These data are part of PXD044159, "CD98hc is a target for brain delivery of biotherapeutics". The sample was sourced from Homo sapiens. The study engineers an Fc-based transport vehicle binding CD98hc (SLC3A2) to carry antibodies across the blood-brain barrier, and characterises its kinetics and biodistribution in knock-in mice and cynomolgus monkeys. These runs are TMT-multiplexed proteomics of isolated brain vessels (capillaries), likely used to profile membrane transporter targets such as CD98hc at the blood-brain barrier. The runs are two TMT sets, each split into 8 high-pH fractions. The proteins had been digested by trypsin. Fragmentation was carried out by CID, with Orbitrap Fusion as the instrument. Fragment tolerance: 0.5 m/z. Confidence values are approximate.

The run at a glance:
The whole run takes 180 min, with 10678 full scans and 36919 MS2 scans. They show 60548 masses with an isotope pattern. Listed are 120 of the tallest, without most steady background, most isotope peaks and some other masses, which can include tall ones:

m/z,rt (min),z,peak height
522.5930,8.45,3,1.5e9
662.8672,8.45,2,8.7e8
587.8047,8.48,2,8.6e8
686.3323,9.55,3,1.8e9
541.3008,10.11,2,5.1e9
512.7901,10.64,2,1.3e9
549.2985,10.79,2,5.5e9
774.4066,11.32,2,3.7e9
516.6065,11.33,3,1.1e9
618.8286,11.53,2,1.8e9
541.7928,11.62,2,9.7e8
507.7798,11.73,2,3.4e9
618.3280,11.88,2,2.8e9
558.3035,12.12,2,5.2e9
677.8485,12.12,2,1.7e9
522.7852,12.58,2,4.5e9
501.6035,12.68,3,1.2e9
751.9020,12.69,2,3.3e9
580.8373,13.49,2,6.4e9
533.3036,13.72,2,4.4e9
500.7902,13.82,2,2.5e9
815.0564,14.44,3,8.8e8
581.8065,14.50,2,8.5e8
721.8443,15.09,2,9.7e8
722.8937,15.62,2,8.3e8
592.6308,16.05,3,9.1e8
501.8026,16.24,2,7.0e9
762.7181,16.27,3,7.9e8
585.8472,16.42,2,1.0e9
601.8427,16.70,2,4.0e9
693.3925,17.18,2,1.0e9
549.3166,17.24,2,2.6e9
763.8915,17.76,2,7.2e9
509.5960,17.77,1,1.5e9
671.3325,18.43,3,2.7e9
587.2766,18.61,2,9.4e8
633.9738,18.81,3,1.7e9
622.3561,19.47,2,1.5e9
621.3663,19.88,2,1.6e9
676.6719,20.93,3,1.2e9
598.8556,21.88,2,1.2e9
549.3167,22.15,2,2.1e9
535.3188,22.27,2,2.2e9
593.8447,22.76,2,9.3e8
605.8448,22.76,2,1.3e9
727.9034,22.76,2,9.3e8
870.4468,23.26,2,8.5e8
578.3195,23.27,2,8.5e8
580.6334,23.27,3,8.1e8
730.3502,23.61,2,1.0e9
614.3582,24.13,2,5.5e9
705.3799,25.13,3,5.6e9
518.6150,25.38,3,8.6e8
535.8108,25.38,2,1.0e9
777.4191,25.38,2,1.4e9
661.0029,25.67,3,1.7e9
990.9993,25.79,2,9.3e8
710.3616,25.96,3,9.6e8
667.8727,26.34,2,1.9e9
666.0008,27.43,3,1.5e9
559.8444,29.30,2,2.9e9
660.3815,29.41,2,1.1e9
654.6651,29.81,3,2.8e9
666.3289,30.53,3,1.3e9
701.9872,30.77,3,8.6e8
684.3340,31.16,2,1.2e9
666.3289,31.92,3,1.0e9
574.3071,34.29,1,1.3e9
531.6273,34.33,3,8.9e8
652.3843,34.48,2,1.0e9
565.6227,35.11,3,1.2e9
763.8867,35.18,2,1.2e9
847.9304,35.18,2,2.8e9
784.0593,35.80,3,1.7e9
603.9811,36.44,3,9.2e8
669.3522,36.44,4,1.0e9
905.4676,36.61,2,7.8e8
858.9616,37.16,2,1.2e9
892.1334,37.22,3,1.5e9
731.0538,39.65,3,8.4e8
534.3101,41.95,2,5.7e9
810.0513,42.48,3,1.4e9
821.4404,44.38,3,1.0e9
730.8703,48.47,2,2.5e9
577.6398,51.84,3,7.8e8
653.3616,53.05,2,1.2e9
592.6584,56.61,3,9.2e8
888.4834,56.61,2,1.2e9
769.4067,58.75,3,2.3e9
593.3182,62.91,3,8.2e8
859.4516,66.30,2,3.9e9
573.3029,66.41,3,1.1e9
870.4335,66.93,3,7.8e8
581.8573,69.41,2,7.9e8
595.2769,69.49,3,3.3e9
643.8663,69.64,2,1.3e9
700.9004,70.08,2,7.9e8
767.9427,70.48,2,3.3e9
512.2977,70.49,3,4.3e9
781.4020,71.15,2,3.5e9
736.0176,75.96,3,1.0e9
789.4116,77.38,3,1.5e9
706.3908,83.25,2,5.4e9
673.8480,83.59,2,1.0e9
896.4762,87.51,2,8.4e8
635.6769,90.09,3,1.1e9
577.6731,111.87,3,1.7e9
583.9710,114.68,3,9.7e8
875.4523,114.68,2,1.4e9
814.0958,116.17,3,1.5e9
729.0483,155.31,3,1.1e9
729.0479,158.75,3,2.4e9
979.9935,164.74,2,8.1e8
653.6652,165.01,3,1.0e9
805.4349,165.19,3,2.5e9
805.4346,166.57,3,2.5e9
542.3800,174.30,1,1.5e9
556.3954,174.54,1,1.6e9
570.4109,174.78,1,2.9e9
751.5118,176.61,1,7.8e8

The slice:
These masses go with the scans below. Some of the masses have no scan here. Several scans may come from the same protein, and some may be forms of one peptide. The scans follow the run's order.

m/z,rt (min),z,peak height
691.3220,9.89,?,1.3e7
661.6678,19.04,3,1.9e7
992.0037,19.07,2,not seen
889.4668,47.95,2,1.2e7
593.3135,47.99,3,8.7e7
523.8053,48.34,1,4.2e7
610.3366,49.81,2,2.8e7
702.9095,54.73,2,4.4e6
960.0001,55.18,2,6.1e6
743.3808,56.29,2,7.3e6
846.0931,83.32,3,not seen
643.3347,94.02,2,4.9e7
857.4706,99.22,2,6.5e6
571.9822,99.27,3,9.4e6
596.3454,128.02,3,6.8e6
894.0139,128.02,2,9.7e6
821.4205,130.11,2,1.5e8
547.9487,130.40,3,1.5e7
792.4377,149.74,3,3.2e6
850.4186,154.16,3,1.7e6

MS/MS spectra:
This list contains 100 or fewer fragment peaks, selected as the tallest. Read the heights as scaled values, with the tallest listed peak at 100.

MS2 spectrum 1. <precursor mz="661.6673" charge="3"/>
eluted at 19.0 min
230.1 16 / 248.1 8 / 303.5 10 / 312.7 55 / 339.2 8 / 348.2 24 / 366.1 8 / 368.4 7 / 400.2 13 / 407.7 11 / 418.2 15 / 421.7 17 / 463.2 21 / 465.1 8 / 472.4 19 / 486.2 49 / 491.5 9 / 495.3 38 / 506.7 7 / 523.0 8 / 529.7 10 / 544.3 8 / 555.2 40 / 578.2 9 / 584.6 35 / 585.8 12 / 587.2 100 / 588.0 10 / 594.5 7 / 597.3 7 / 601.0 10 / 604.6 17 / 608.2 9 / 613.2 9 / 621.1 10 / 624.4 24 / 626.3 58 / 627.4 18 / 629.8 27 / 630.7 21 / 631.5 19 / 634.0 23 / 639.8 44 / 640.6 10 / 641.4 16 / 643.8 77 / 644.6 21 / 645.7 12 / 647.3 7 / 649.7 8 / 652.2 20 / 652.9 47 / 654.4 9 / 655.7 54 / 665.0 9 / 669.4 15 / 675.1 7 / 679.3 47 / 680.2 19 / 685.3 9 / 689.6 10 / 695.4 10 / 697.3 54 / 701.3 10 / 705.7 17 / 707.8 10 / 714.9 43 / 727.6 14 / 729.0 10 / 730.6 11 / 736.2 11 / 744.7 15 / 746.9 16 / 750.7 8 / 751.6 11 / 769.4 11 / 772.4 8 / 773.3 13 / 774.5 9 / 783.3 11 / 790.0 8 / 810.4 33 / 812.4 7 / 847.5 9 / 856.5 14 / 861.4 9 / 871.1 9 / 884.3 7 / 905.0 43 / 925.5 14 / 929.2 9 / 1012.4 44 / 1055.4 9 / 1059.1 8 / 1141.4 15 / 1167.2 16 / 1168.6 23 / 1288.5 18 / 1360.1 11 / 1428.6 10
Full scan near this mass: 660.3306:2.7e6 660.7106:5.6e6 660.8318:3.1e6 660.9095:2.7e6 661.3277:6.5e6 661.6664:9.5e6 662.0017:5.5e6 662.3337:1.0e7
What it could be:
1. K[+229.1629]HEAFESDLAAHQDR (confidence 0.70)
2. [+229.1629]-KHEAFESDLAAHQDR (confidence 0.30)
The site of the modification is ambiguous.
Labelled peaks (best match):
b2++: 248.1
b3++: 312.7
b4++: 348.2
y3: 418.2
b5++: 421.7
y8++: 463.2
b6++: 486.2
b2: 495.3
y9++: 506.7
b7++: 529.7
y4: 555.2
b8++: 587.2
b3: 624.4
y5: 626.3
y5 isotope: 627.4
b9++: 643.8
precursor-H2O+++: 655.7
b10++: 679.3
b4: 695.4
y6: 697.3
b11++: 714.9
y13++: 744.7
b12++: 783.3
y7: 810.4
b13++: 847.5
b14++: 905.0
y8: 925.5
y9: 1012.4
y11: 1288.5
b11: 1428.6

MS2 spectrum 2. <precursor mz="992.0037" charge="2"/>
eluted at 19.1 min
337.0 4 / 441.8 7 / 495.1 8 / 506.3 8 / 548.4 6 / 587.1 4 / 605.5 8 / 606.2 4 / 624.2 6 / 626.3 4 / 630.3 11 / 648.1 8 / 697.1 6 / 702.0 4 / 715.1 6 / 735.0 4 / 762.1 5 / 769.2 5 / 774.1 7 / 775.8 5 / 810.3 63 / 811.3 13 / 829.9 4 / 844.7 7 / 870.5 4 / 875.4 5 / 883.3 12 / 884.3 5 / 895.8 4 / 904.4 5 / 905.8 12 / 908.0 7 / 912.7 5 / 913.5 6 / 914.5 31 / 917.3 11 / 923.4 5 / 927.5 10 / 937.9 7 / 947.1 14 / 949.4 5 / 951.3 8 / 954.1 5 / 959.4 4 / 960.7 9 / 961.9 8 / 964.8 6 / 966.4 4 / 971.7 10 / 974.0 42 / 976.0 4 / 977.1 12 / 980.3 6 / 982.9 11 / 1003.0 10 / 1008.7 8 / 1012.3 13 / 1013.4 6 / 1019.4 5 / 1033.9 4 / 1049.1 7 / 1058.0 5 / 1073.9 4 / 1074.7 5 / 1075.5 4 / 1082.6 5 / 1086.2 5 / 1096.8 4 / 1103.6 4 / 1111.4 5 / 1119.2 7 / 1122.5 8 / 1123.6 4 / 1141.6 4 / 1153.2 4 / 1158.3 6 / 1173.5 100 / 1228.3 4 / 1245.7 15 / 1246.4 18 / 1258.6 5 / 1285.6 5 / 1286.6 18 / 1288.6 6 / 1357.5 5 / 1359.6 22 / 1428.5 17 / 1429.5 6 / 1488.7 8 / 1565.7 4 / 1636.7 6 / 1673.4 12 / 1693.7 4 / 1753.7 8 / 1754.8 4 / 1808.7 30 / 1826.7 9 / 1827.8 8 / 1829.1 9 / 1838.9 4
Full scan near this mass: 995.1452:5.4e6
What it could be:
1. K[+229.1629]HEAFESDLAAHQDR (confidence 0.90)
Labelled peaks:
b2: 495.1
b3-H2O: 606.2
b3: 624.2
y5: 626.3
y6: 697.1
y7: 810.3
y7 isotope: 811.3
b6: 971.7
precursor-H2O++: 982.9
y9: 1012.3
y9 isotope: 1013.4
y10: 1141.6
b8: 1173.5
a9: 1258.6
b9: 1286.6
y11: 1288.6
b10: 1357.5
y12: 1359.6
b11: 1428.5
b11 isotope: 1429.5
y13: 1488.7
b12: 1565.7
b13: 1693.7
b14: 1808.7

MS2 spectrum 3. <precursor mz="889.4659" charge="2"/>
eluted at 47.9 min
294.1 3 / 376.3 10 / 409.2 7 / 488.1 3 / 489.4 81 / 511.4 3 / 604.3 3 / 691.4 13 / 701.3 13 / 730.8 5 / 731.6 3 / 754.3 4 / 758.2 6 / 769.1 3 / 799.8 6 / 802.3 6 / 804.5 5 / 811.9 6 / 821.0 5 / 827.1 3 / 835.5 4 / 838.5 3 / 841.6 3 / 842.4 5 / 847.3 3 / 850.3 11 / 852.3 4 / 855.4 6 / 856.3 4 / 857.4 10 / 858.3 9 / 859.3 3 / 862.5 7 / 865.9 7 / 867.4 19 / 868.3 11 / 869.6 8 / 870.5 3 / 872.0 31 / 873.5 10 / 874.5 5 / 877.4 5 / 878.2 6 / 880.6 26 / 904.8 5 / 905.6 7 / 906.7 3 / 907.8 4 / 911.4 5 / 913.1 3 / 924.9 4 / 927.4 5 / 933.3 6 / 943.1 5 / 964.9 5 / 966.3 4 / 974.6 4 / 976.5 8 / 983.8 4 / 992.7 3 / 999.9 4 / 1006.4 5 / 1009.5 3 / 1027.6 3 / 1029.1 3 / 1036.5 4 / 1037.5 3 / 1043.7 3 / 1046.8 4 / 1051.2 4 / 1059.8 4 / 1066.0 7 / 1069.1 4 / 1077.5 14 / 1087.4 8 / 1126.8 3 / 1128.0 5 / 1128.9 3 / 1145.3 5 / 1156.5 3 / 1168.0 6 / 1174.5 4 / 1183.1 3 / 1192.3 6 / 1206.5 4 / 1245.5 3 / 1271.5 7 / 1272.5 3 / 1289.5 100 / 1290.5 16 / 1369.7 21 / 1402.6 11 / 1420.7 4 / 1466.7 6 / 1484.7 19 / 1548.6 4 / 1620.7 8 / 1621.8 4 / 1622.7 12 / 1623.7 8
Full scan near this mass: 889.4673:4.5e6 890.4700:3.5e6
What it could be:
1. HRDYETATLSDIK[+229.1629] (confidence 0.99)
Labelled peaks:
b2: 294.1
y1: 376.3
b3: 409.2
y2: 489.4
y3: 604.3
y4: 691.4
b5: 701.3
b6: 802.3
y5: 804.5
b7-H2O: 855.4
b7: 873.5
b7 isotope: 874.5
precursor-H2O++: 880.6
y6: 905.6
y6 isotope: 906.7
y7: 976.5
y8: 1077.5
b10-H2O: 1156.5
b10: 1174.5
b11-H2O: 1271.5
b11: 1289.5
b11 isotope: 1290.5
y10: 1369.7
b12: 1402.6
y11-H2O: 1466.7
y11: 1484.7

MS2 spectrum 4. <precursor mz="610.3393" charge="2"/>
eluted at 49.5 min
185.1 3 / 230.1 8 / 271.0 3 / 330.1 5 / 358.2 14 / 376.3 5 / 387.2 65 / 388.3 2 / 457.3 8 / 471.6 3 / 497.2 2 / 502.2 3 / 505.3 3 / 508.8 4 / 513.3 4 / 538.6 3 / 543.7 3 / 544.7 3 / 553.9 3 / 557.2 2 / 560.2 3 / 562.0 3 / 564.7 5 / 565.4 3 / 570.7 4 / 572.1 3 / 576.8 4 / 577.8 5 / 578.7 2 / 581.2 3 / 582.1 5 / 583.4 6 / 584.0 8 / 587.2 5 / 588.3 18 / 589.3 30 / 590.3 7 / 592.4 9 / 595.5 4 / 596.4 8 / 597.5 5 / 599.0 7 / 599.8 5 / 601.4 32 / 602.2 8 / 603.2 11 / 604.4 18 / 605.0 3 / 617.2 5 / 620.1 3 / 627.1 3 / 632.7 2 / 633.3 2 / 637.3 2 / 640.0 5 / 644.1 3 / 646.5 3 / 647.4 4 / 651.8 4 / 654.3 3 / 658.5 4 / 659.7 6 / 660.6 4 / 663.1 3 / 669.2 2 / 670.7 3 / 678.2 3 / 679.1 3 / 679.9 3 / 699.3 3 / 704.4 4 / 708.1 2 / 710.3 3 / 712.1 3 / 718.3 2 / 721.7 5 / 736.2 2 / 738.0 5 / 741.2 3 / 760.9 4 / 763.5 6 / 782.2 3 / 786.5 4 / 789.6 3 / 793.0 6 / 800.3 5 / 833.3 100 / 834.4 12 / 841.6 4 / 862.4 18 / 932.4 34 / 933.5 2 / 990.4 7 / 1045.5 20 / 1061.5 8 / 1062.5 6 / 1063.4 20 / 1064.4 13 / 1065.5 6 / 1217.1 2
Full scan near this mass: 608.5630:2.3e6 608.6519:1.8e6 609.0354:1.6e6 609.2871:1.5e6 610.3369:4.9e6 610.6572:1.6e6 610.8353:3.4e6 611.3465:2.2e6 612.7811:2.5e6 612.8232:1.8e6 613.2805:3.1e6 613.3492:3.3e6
What it could be:
1. [+229.1629]-QVC[+57.0215]TDVIR (confidence 0.99)
Labelled peaks:
b1: 358.2
y3: 387.2
y3 isotope: 388.3
b2: 457.3
y4: 502.2
a3: 589.3
precursor-H2O++: 601.4
y5: 603.2
b3: 617.2
b4: 718.3
b5: 833.3
b5 isotope: 834.4
y7: 862.4
b6: 932.4
b6 isotope: 933.5
b7: 1045.5

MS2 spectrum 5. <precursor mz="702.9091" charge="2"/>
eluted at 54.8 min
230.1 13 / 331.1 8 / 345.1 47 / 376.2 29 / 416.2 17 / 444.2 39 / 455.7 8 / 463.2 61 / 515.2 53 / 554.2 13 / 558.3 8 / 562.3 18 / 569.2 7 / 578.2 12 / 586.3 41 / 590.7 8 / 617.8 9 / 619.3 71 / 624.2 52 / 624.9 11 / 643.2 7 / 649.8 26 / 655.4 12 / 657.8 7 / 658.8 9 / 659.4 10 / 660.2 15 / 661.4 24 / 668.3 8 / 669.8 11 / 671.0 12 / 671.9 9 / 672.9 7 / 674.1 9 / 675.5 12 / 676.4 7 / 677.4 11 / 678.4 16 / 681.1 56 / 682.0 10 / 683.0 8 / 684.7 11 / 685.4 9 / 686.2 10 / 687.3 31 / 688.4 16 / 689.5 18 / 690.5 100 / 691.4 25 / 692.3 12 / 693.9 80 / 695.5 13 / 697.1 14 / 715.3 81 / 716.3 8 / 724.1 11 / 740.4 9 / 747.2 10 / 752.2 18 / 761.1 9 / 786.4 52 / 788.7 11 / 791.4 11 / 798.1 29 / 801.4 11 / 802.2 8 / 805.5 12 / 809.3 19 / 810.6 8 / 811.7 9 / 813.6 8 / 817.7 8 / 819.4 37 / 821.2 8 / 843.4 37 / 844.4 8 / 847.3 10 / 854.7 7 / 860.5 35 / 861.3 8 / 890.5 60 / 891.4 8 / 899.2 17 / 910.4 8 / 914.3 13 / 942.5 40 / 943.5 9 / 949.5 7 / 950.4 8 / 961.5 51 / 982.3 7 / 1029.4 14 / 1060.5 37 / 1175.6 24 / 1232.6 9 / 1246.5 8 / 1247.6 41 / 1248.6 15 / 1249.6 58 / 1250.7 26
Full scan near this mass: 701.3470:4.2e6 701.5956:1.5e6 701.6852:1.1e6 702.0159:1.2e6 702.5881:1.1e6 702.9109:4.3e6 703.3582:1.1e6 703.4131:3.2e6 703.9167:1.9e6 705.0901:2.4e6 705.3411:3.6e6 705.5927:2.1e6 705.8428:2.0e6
What it could be:
1. [+229.1629]-DVAAEAGVSK[+229.1629] (confidence 0.99)
Labelled peaks:
b1: 345.1
y1: 376.2
a2: 416.2
b2: 444.2
y2: 463.2
b3: 515.2
a4: 558.3
y3: 562.3
b4: 586.3
y4: 619.3
y5: 690.5
y5 isotope: 691.4
precursor-H2O++: 693.9
b5: 715.3
b5 isotope: 716.3
b6: 786.4
y6: 819.4
b7: 843.4
b7 isotope: 844.4
y7: 890.5
y7 isotope: 891.4
b8: 942.5
y8: 961.5
b9: 1029.4
y9: 1060.5

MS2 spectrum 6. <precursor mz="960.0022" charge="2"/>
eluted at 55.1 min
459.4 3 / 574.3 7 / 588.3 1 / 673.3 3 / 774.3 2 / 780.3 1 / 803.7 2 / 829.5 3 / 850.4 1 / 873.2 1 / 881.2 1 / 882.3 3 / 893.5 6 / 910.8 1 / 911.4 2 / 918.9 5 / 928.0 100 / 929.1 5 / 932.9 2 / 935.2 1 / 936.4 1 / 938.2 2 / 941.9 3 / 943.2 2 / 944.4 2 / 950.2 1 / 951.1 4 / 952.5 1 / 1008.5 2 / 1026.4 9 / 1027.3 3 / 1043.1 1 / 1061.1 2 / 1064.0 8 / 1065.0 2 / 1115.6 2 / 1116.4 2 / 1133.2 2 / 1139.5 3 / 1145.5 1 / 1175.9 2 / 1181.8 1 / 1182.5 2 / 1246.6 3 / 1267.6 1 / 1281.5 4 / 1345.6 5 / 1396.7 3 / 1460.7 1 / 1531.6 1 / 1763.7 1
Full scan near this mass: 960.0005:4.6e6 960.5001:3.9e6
What it could be:
1. [+229.1629]-GTADVTHDLQEM[+15.9949]K[+229.1629] (confidence 0.99)
Labelled peaks:
b3: 459.4
b4: 574.3
b5: 673.3
y4: 780.3
b7: 911.4
precursor-H2O++: 951.1
b8: 1026.4
b8 isotope: 1027.3
b9: 1139.5
y8: 1246.6
b10: 1267.6
y9: 1345.6
b11: 1396.7

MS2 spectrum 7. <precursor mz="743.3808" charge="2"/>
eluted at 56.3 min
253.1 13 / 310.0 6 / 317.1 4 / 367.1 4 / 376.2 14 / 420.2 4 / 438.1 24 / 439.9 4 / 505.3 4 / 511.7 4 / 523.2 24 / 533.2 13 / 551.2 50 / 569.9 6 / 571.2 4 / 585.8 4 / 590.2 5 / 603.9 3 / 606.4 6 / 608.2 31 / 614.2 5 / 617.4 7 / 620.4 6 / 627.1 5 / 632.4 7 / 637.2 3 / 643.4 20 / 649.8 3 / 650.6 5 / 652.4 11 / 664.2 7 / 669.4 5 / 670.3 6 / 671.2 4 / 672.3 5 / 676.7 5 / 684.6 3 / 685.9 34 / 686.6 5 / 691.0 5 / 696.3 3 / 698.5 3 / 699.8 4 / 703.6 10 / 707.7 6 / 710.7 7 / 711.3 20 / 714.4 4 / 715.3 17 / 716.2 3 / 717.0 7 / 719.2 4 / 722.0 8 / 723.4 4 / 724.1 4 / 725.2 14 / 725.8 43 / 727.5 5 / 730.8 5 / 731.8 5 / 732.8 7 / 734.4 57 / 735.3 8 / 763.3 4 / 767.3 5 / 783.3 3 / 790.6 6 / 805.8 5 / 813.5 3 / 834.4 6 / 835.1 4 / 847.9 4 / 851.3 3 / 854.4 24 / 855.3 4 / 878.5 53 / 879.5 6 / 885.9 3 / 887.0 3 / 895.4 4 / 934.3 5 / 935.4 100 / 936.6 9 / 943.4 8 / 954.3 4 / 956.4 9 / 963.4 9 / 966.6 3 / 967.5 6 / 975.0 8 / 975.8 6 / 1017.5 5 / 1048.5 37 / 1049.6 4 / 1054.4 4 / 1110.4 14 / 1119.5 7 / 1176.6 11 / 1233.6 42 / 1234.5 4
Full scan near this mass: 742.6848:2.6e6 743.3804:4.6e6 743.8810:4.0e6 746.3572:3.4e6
What it could be:
1. DHGGALGPEEFK[+229.1629] (confidence 0.99)
Labelled peaks:
b2: 253.1
b3: 310.0
b4: 367.1
y1: 376.2
b5-H2O: 420.2
b5: 438.1
y2-H2O: 505.3
y2: 523.2
b6-H2O: 533.2
b6: 551.2
b7-H2O: 590.2
b7: 608.2
y3: 652.4
y11++: 685.9
precursor-H2O++: 734.4
b9: 834.4
y5: 878.5
y5 isotope: 879.5
y6: 935.4
y6 isotope: 936.6
b10: 963.4
y7: 1048.5
y7 isotope: 1049.6
b11: 1110.4
y8: 1119.5
y9: 1176.6
y10: 1233.6
y10 isotope: 1234.5

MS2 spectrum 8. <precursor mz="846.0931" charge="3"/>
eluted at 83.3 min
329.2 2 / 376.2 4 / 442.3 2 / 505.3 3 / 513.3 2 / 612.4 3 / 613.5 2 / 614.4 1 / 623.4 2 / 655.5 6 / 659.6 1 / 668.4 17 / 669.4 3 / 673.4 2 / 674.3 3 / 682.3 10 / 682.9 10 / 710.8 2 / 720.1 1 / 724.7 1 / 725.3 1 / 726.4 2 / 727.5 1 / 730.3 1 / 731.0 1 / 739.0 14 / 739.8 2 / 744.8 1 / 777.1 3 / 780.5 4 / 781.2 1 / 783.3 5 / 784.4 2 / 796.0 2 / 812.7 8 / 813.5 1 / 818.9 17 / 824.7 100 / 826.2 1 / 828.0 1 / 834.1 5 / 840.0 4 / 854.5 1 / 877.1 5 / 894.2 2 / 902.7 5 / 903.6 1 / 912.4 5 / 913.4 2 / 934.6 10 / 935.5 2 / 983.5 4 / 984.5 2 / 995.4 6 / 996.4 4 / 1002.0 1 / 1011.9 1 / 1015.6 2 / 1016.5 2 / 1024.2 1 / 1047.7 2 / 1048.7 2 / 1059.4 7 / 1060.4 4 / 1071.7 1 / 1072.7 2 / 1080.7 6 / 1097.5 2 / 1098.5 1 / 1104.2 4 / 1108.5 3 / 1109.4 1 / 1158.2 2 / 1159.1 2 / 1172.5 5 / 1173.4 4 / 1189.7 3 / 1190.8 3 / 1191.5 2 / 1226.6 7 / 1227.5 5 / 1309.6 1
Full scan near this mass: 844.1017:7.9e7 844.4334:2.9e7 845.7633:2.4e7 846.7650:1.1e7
What it could be:
1. [+229.1629]-VLAVNQEN[+0.9840]EHLM[+15.9949]EDYEK[+229.1629] (confidence 0.50)
2. [+229.1629]-VLAVNQENEHLM[+15.9949]EDYEK[+229.1629] picked at isotope +1 (confidence 0.35)
3. [+229.1629]-VLAVN[+0.9840]QENEHLM[+15.9949]EDYEK[+229.1629] (confidence 0.05)
Labelled peaks (best match):
y1: 376.2
b2: 442.3
y2: 505.3
b3: 513.3
b4: 612.4
y8++: 655.5
y3: 668.4
y3 isotope: 669.4
b10++: 682.9
b11++: 739.0
y4: 783.3
y4 isotope: 784.4
y5: 912.4
y5 isotope: 913.4
b14++: 934.6
b7: 983.5
b7 isotope: 984.5
y6: 1059.4
y6 isotope: 1060.4
y7: 1172.5
y7 isotope: 1173.4

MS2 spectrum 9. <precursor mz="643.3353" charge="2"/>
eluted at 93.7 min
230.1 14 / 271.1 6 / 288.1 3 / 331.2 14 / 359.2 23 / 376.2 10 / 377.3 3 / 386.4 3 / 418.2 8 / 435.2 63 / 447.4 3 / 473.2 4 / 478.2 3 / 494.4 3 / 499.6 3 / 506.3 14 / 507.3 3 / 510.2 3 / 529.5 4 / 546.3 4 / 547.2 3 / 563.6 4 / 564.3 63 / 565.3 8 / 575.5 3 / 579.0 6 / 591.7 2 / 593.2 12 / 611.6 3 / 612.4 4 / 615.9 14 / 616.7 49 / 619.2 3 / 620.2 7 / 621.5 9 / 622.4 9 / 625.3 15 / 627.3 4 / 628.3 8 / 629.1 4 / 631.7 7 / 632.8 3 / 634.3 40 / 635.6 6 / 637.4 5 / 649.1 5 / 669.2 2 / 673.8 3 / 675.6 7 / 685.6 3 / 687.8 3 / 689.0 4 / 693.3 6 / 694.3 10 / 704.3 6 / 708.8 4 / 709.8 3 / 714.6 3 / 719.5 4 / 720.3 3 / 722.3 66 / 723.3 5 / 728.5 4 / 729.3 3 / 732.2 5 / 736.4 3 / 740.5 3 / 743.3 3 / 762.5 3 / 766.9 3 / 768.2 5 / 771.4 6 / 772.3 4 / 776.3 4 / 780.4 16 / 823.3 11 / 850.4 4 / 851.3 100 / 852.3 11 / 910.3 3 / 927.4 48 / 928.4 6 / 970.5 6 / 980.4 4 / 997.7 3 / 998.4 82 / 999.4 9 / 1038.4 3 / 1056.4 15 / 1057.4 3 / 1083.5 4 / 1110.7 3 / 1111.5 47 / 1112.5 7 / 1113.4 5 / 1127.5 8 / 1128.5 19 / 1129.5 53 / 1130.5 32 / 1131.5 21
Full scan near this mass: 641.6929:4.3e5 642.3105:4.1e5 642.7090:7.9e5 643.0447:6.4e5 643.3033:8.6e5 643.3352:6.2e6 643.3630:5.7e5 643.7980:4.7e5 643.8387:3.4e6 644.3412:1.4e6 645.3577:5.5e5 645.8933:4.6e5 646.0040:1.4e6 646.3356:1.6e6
What it could be:
1. [+229.1629]-EFSEQ[+0.9840]FIR (confidence 0.99)
Labelled peaks:
y2-NH3: 271.1
y2: 288.1
a1: 331.2
b1: 359.2
y3-NH3: 418.2
y3: 435.2
a2: 478.2
b2: 506.3
b2 isotope: 507.3
y4: 564.3
b3: 593.2
precursor-H2O++: 634.3
y5: 693.3
a4: 694.3
b4-H2O: 704.3
b4: 722.3
b4 isotope: 723.3
y6: 780.4
a5: 823.3
b5: 851.3
b5 isotope: 852.3
y7: 927.4
y7 isotope: 928.4
b6-H2O: 980.4
b6: 998.4
b6 isotope: 999.4
b7: 1111.5
b7 isotope: 1112.5

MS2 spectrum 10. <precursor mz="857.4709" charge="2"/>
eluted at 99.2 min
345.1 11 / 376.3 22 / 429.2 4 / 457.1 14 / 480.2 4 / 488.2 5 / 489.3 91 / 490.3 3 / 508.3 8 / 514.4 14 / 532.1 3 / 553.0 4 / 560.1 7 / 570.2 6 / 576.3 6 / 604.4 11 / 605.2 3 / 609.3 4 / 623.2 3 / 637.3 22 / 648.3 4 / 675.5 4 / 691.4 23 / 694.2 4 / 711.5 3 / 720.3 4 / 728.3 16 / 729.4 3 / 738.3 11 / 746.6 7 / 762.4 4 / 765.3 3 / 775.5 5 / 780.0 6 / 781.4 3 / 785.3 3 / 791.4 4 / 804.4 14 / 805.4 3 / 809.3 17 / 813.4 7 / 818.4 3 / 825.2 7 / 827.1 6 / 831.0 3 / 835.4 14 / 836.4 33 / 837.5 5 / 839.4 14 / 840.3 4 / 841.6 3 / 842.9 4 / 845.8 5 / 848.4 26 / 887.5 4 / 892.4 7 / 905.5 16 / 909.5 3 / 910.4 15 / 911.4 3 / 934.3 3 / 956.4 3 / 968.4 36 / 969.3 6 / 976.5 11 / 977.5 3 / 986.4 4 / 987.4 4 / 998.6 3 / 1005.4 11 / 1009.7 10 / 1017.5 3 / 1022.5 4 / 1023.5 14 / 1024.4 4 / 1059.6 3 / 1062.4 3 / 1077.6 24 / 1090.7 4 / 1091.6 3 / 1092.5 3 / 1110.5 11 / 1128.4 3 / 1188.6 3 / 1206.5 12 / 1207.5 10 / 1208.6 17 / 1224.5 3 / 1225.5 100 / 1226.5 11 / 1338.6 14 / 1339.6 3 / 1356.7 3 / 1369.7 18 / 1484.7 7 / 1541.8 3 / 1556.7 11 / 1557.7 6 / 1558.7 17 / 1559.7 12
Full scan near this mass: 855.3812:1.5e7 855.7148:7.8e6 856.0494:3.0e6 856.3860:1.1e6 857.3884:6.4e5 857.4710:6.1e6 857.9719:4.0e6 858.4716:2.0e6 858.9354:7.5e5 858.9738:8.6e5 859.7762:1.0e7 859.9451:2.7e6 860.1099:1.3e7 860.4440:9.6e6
Relative to scan 3, the neutral mass is about 63.99 Da lighter. Recurring here: that scan's y2, y3, y4, y5, y6, y7, y8 and y10. Shifted by that mass: scan 3's b3 to 345.1 (b1 here), b5 to 637.3 (b3 here), b6 to 738.3 (b4 here), b7 to 809.3 (b5 here), b10 to 1110.5 (b8 here).
What it could be:
1. [+229.1629]-DYETATLSDIK[+229.1629] (confidence 0.99)
Labelled peaks:
b1: 345.1
y1: 376.3
a2: 480.2
y2: 489.3
b2: 508.3
y3: 604.4
a3: 609.3
b3: 637.3
y4: 691.4
b4-H2O: 720.3
b4: 738.3
b5-H2O: 791.4
y5: 804.4
y5 isotope: 805.4
b5: 809.3
precursor-H2O++: 848.4
y6-H2O: 887.5
b6-H2O: 892.4
y6: 905.5
b6: 910.4
b6 isotope: 911.4
y7: 976.5
y7 isotope: 977.5
b7-H2O: 1005.4
b7: 1023.5
b7 isotope: 1024.4
y8-H2O: 1059.6
y8: 1077.6
b8: 1110.5
y9-H2O: 1188.6
y9: 1206.5
b9: 1225.5
b9 isotope: 1226.5
b10: 1338.6
b10 isotope: 1339.6
y10: 1369.7

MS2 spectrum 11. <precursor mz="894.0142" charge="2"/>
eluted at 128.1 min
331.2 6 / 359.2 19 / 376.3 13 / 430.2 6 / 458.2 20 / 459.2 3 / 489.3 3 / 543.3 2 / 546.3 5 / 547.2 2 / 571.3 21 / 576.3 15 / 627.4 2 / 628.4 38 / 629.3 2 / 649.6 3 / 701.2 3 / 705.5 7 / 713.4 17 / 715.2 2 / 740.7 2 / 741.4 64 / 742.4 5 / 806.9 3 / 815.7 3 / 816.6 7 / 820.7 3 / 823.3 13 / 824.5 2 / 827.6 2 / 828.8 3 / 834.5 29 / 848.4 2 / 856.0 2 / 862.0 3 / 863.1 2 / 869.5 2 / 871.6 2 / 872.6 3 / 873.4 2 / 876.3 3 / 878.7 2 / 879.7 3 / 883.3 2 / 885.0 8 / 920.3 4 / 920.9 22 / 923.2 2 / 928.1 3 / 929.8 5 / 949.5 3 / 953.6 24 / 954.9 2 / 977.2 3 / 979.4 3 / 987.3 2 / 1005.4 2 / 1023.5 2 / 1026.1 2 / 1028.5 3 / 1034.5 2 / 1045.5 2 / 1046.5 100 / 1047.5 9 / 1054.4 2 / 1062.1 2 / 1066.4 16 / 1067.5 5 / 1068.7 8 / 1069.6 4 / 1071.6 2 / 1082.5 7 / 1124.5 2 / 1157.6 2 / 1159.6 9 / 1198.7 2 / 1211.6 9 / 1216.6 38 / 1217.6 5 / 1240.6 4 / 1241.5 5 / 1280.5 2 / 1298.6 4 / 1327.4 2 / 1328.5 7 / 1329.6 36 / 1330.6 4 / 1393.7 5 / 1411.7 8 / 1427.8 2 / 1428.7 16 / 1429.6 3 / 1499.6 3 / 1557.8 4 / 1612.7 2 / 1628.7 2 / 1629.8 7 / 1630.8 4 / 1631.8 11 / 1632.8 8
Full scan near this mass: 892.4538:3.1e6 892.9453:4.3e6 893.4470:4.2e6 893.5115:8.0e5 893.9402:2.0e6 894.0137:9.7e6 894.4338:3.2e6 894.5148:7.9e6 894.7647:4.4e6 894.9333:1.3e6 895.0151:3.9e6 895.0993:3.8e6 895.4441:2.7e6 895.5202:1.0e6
What it could be:
1. [+229.1629]-EVLGLPDEESIK[+229.1629] (confidence 0.99)
Labelled peaks:
a1: 331.2
b1: 359.2
y1: 376.3
a2: 430.2
b2: 458.2
b2 isotope: 459.2
y2: 489.3
a3: 543.3
b3: 571.3
y3: 576.3
b4: 628.4
b4 isotope: 629.3
y4: 705.5
a5: 713.4
b5: 741.4
b5 isotope: 742.4
y5: 834.5
precursor-H2O++: 885.0
y6: 949.5
b7: 953.6
y7-H2O: 1028.5
y7: 1046.5
y7 isotope: 1047.5
b8: 1082.5
y8: 1159.6
b9: 1211.6
y9: 1216.6
y9 isotope: 1217.6
b10-H2O: 1280.5
b10: 1298.6
y10: 1329.6
y10 isotope: 1330.6
b11-H2O: 1393.7
b11: 1411.7
y11: 1428.7
y11 isotope: 1429.6

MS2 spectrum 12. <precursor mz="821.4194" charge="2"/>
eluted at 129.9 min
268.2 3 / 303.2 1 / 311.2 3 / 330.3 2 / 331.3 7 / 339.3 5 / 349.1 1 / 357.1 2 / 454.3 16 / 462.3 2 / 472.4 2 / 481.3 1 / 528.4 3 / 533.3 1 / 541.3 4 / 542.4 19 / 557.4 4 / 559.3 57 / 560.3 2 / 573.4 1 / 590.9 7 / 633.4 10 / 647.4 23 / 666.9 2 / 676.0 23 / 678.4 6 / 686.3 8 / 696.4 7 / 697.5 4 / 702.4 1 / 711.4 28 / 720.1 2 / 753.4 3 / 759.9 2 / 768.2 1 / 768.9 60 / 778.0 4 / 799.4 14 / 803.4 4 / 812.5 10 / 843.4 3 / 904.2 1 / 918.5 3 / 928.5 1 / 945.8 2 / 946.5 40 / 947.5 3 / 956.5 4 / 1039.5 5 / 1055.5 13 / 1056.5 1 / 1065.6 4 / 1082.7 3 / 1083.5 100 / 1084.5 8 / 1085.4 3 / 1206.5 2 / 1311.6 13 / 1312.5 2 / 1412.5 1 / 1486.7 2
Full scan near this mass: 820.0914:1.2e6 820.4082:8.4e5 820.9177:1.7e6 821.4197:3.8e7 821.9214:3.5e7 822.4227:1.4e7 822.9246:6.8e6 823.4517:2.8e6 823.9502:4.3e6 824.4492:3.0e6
What it could be:
1. [+229.1629]-TPEELFHPLGADS (confidence 0.99)
Labelled peaks:
a1: 303.2
b1: 331.3
y4: 349.1
y5: 462.3
y6-H2O: 541.3
b7++: 542.4
b3: 557.4
y6: 559.3
y6 isotope: 560.3
b8++: 590.9
b9++ or y12-H2O++: 647.4
b10++: 676.0
y7-H2O: 678.4
b4: 686.3
y7: 696.4
y7 isotope: 697.5
b11++: 711.4
b12++: 768.9
b5: 799.4
precursor-H2O++: 812.5
y8: 843.4
a6: 918.5
b6-H2O: 928.5
b6: 946.5
b6 isotope: 947.5
y9: 956.5
a7: 1055.5
b7-H2O: 1065.6
b7: 1083.5
b7 isotope: 1084.5
y12: 1311.6
y12 isotope: 1312.5

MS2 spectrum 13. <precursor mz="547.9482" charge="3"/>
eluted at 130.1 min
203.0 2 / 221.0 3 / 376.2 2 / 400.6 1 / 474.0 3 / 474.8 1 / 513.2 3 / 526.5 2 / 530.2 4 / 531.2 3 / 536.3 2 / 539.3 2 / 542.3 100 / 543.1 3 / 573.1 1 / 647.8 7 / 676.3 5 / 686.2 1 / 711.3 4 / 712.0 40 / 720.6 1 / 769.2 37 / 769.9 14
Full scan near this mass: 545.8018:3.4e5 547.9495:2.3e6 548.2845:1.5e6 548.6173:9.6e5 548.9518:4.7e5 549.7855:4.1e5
What it could be:
1. [+229.1629]-TPEELFHPLGADS (confidence 0.99)
Labelled peaks:
y2-H2O: 203.0
y2: 221.0
b6++: 474.0
b11++: 711.3
b12++: 769.2

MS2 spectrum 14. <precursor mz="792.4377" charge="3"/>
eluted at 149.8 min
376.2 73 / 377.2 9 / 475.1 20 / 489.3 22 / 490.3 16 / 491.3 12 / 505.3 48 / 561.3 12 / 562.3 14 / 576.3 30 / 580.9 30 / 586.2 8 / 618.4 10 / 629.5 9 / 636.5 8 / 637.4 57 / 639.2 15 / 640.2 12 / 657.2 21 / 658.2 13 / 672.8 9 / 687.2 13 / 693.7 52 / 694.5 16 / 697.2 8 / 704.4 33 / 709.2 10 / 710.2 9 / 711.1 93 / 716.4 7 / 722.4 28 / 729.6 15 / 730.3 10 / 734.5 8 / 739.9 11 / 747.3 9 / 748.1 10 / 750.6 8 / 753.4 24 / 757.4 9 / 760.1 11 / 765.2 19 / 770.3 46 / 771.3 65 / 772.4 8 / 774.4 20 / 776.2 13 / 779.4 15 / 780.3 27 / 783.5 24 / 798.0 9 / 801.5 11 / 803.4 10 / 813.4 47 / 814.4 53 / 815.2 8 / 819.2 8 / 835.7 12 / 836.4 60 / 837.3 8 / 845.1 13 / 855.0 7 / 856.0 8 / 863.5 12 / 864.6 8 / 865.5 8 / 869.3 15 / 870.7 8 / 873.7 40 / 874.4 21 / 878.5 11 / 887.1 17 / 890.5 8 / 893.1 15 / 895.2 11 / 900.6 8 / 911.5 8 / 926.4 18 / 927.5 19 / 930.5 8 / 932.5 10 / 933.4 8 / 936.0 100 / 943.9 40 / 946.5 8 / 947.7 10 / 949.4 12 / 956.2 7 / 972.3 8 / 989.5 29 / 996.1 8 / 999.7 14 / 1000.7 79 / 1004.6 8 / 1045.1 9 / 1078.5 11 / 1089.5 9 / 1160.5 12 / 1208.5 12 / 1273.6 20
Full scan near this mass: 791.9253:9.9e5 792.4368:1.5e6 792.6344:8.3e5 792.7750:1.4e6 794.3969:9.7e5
What it could be:
1. [+229.1629]-STINESDIAILGEVQAEK[+229.1629] (confidence 0.90)
Labelled peaks:
y1: 376.2
y1 isotope: 377.2
y2: 505.3
y3: 576.3
b9++: 580.9
b10++: 637.4
b11++: 693.7
y4: 704.4
b12++: 722.4
b5-NH3: 757.4
b5: 774.4
y13++: 801.5
y5: 803.4
b14++: 836.4
b15++: 900.6
y6: 932.5
b16++: 936.0
y7: 989.5
b17++: 1000.7
b8: 1089.5
b9: 1160.5
b10: 1273.6

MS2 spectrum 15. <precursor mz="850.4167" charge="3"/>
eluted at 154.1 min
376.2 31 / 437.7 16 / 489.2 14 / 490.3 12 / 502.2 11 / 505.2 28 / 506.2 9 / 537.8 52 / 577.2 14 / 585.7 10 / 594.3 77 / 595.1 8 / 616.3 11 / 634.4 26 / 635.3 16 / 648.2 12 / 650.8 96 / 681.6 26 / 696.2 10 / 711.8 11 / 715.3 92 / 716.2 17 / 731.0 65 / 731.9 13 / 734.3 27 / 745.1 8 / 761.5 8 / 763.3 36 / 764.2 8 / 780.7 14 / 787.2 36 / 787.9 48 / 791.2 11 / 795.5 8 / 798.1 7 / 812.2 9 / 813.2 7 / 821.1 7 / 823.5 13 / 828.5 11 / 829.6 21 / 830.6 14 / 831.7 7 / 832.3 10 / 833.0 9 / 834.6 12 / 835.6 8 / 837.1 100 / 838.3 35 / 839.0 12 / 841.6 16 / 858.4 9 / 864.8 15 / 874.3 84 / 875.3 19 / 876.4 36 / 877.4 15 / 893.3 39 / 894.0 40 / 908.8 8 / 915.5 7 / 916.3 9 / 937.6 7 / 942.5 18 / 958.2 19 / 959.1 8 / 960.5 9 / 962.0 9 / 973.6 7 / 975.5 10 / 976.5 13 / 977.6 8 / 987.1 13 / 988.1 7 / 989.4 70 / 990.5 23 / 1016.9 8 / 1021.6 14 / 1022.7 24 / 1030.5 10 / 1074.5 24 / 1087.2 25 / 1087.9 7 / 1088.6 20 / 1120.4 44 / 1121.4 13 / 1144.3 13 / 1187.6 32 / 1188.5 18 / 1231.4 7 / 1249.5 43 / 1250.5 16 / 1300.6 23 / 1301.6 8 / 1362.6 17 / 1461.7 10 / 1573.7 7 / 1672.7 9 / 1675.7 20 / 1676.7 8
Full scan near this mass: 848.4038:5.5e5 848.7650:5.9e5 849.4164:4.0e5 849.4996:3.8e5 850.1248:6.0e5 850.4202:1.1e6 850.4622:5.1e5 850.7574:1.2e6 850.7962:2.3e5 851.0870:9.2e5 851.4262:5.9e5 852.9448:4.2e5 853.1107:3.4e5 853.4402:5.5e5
What it could be:
1. [+229.1629]-AYGNVGPDALIEMDPEASDLSR (confidence 0.99)
Labelled peaks:
y8++: 437.7
b9++: 537.8
y5: 577.2
b10++: 594.3
y11-H2O++: 616.3
y6: 648.2
b11++: 650.8
y12++: 681.6
b12++: 715.3
b5: 734.3
b6: 791.2
y8: 874.3
y8 isotope: 875.3
y17++: 908.8
b16-H2O++: 942.5
y18++: 958.2
a8: 975.5
b17++: 987.1
y9: 989.4
y9 isotope: 990.5
b18-H2O++: 1021.6
b18++: 1030.5
b9: 1074.5
y10: 1120.4
y10 isotope: 1121.4
b10: 1187.6
b10 isotope: 1188.5
y11-H2O: 1231.4
y11: 1249.5
y11 isotope: 1250.5
b11: 1300.6
b11 isotope: 1301.6
y12: 1362.6
b14: 1675.7
b14 isotope: 1676.7

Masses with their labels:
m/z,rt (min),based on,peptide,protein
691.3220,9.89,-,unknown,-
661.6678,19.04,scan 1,K[+229.1629]HEAFESDLAAHQDR (site uncertain),ACTN4 (or a close relative)
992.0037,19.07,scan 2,K[+229.1629]HEAFESDLAAHQDR,ACTN4 (or a close relative)
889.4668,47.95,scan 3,HRDYETATLSDIK[+229.1629],ACTN4
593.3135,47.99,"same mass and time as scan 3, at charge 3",HRDYETATLSDIK[+229.1629],ACTN4
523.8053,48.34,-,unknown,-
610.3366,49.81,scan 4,[+229.1629]-QVC[+57.0215]TDVIR,COL21A1
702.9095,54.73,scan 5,[+229.1629]-DVAAEAGVSK[+229.1629],CRTAC1
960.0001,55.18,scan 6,[+229.1629]-GTADVTHDLQEM[+15.9949]K[+229.1629],SLC2A1
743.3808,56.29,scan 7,DHGGALGPEEFK[+229.1629],ACTN4
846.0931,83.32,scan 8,[+229.1629]-VLAVNQEN[+0.9840]EHLM[+15.9949]EDYEK[+229.1629] (modification uncertain),ACTN4
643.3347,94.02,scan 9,[+229.1629]-EFSEQ[+0.9840]FIR,COL21A1
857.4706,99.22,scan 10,[+229.1629]-DYETATLSDIK[+229.1629],ACTN4
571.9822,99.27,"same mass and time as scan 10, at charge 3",[+229.1629]-DYETATLSDIK[+229.1629],ACTN4
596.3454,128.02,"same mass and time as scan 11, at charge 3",[+229.1629]-EVLGLPDEESIK[+229.1629],ABCA8
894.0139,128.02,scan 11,[+229.1629]-EVLGLPDEESIK[+229.1629],ABCA8
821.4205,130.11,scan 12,[+229.1629]-TPEELFHPLGADS,SLC2A1
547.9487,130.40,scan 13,[+229.1629]-TPEELFHPLGADS,SLC2A1
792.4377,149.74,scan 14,[+229.1629]-STINESDIAILGEVQAEK[+229.1629],ABCA8
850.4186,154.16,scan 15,[+229.1629]-AYGNVGPDALIEMDPEASDLSR,CRTAC1

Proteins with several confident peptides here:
- Scans 1, 2, 3, 7, 8 and 10: 5 peptides of Alpha-actinin-4 (ACTN4, O43707). These scans cover residues 284-300, 438-450, 455-469 and 780-791 of its 911 residues. 1 of the peptides could also come from a close relative.
- Scans 4 and 9: 2 peptides of Collagen alpha-1(XXI) chain (COL21A1, Q96P44). These scans cover residues 787-802 of its 957 residues.
- Scans 5 and 15: 2 peptides of Cartilage acidic protein 1 (CRTAC1, Q9NQ79). These scans cover residues 199-220 and 227-236 of its 661 residues.
- Scans 6, 12 and 13: 2 peptides of Solute carrier family 2, facilitated glucose transporter member 1 (SLC2A1, P11166). These scans cover residues 233-245 and 478-490 of its 492 residues.
- Scans 11 and 14: 2 peptides of ABC-type organic anion transporter ABCA8 (ABCA8, O94911). These scans cover residues 103-114 and 794-811 of its 1621 residues.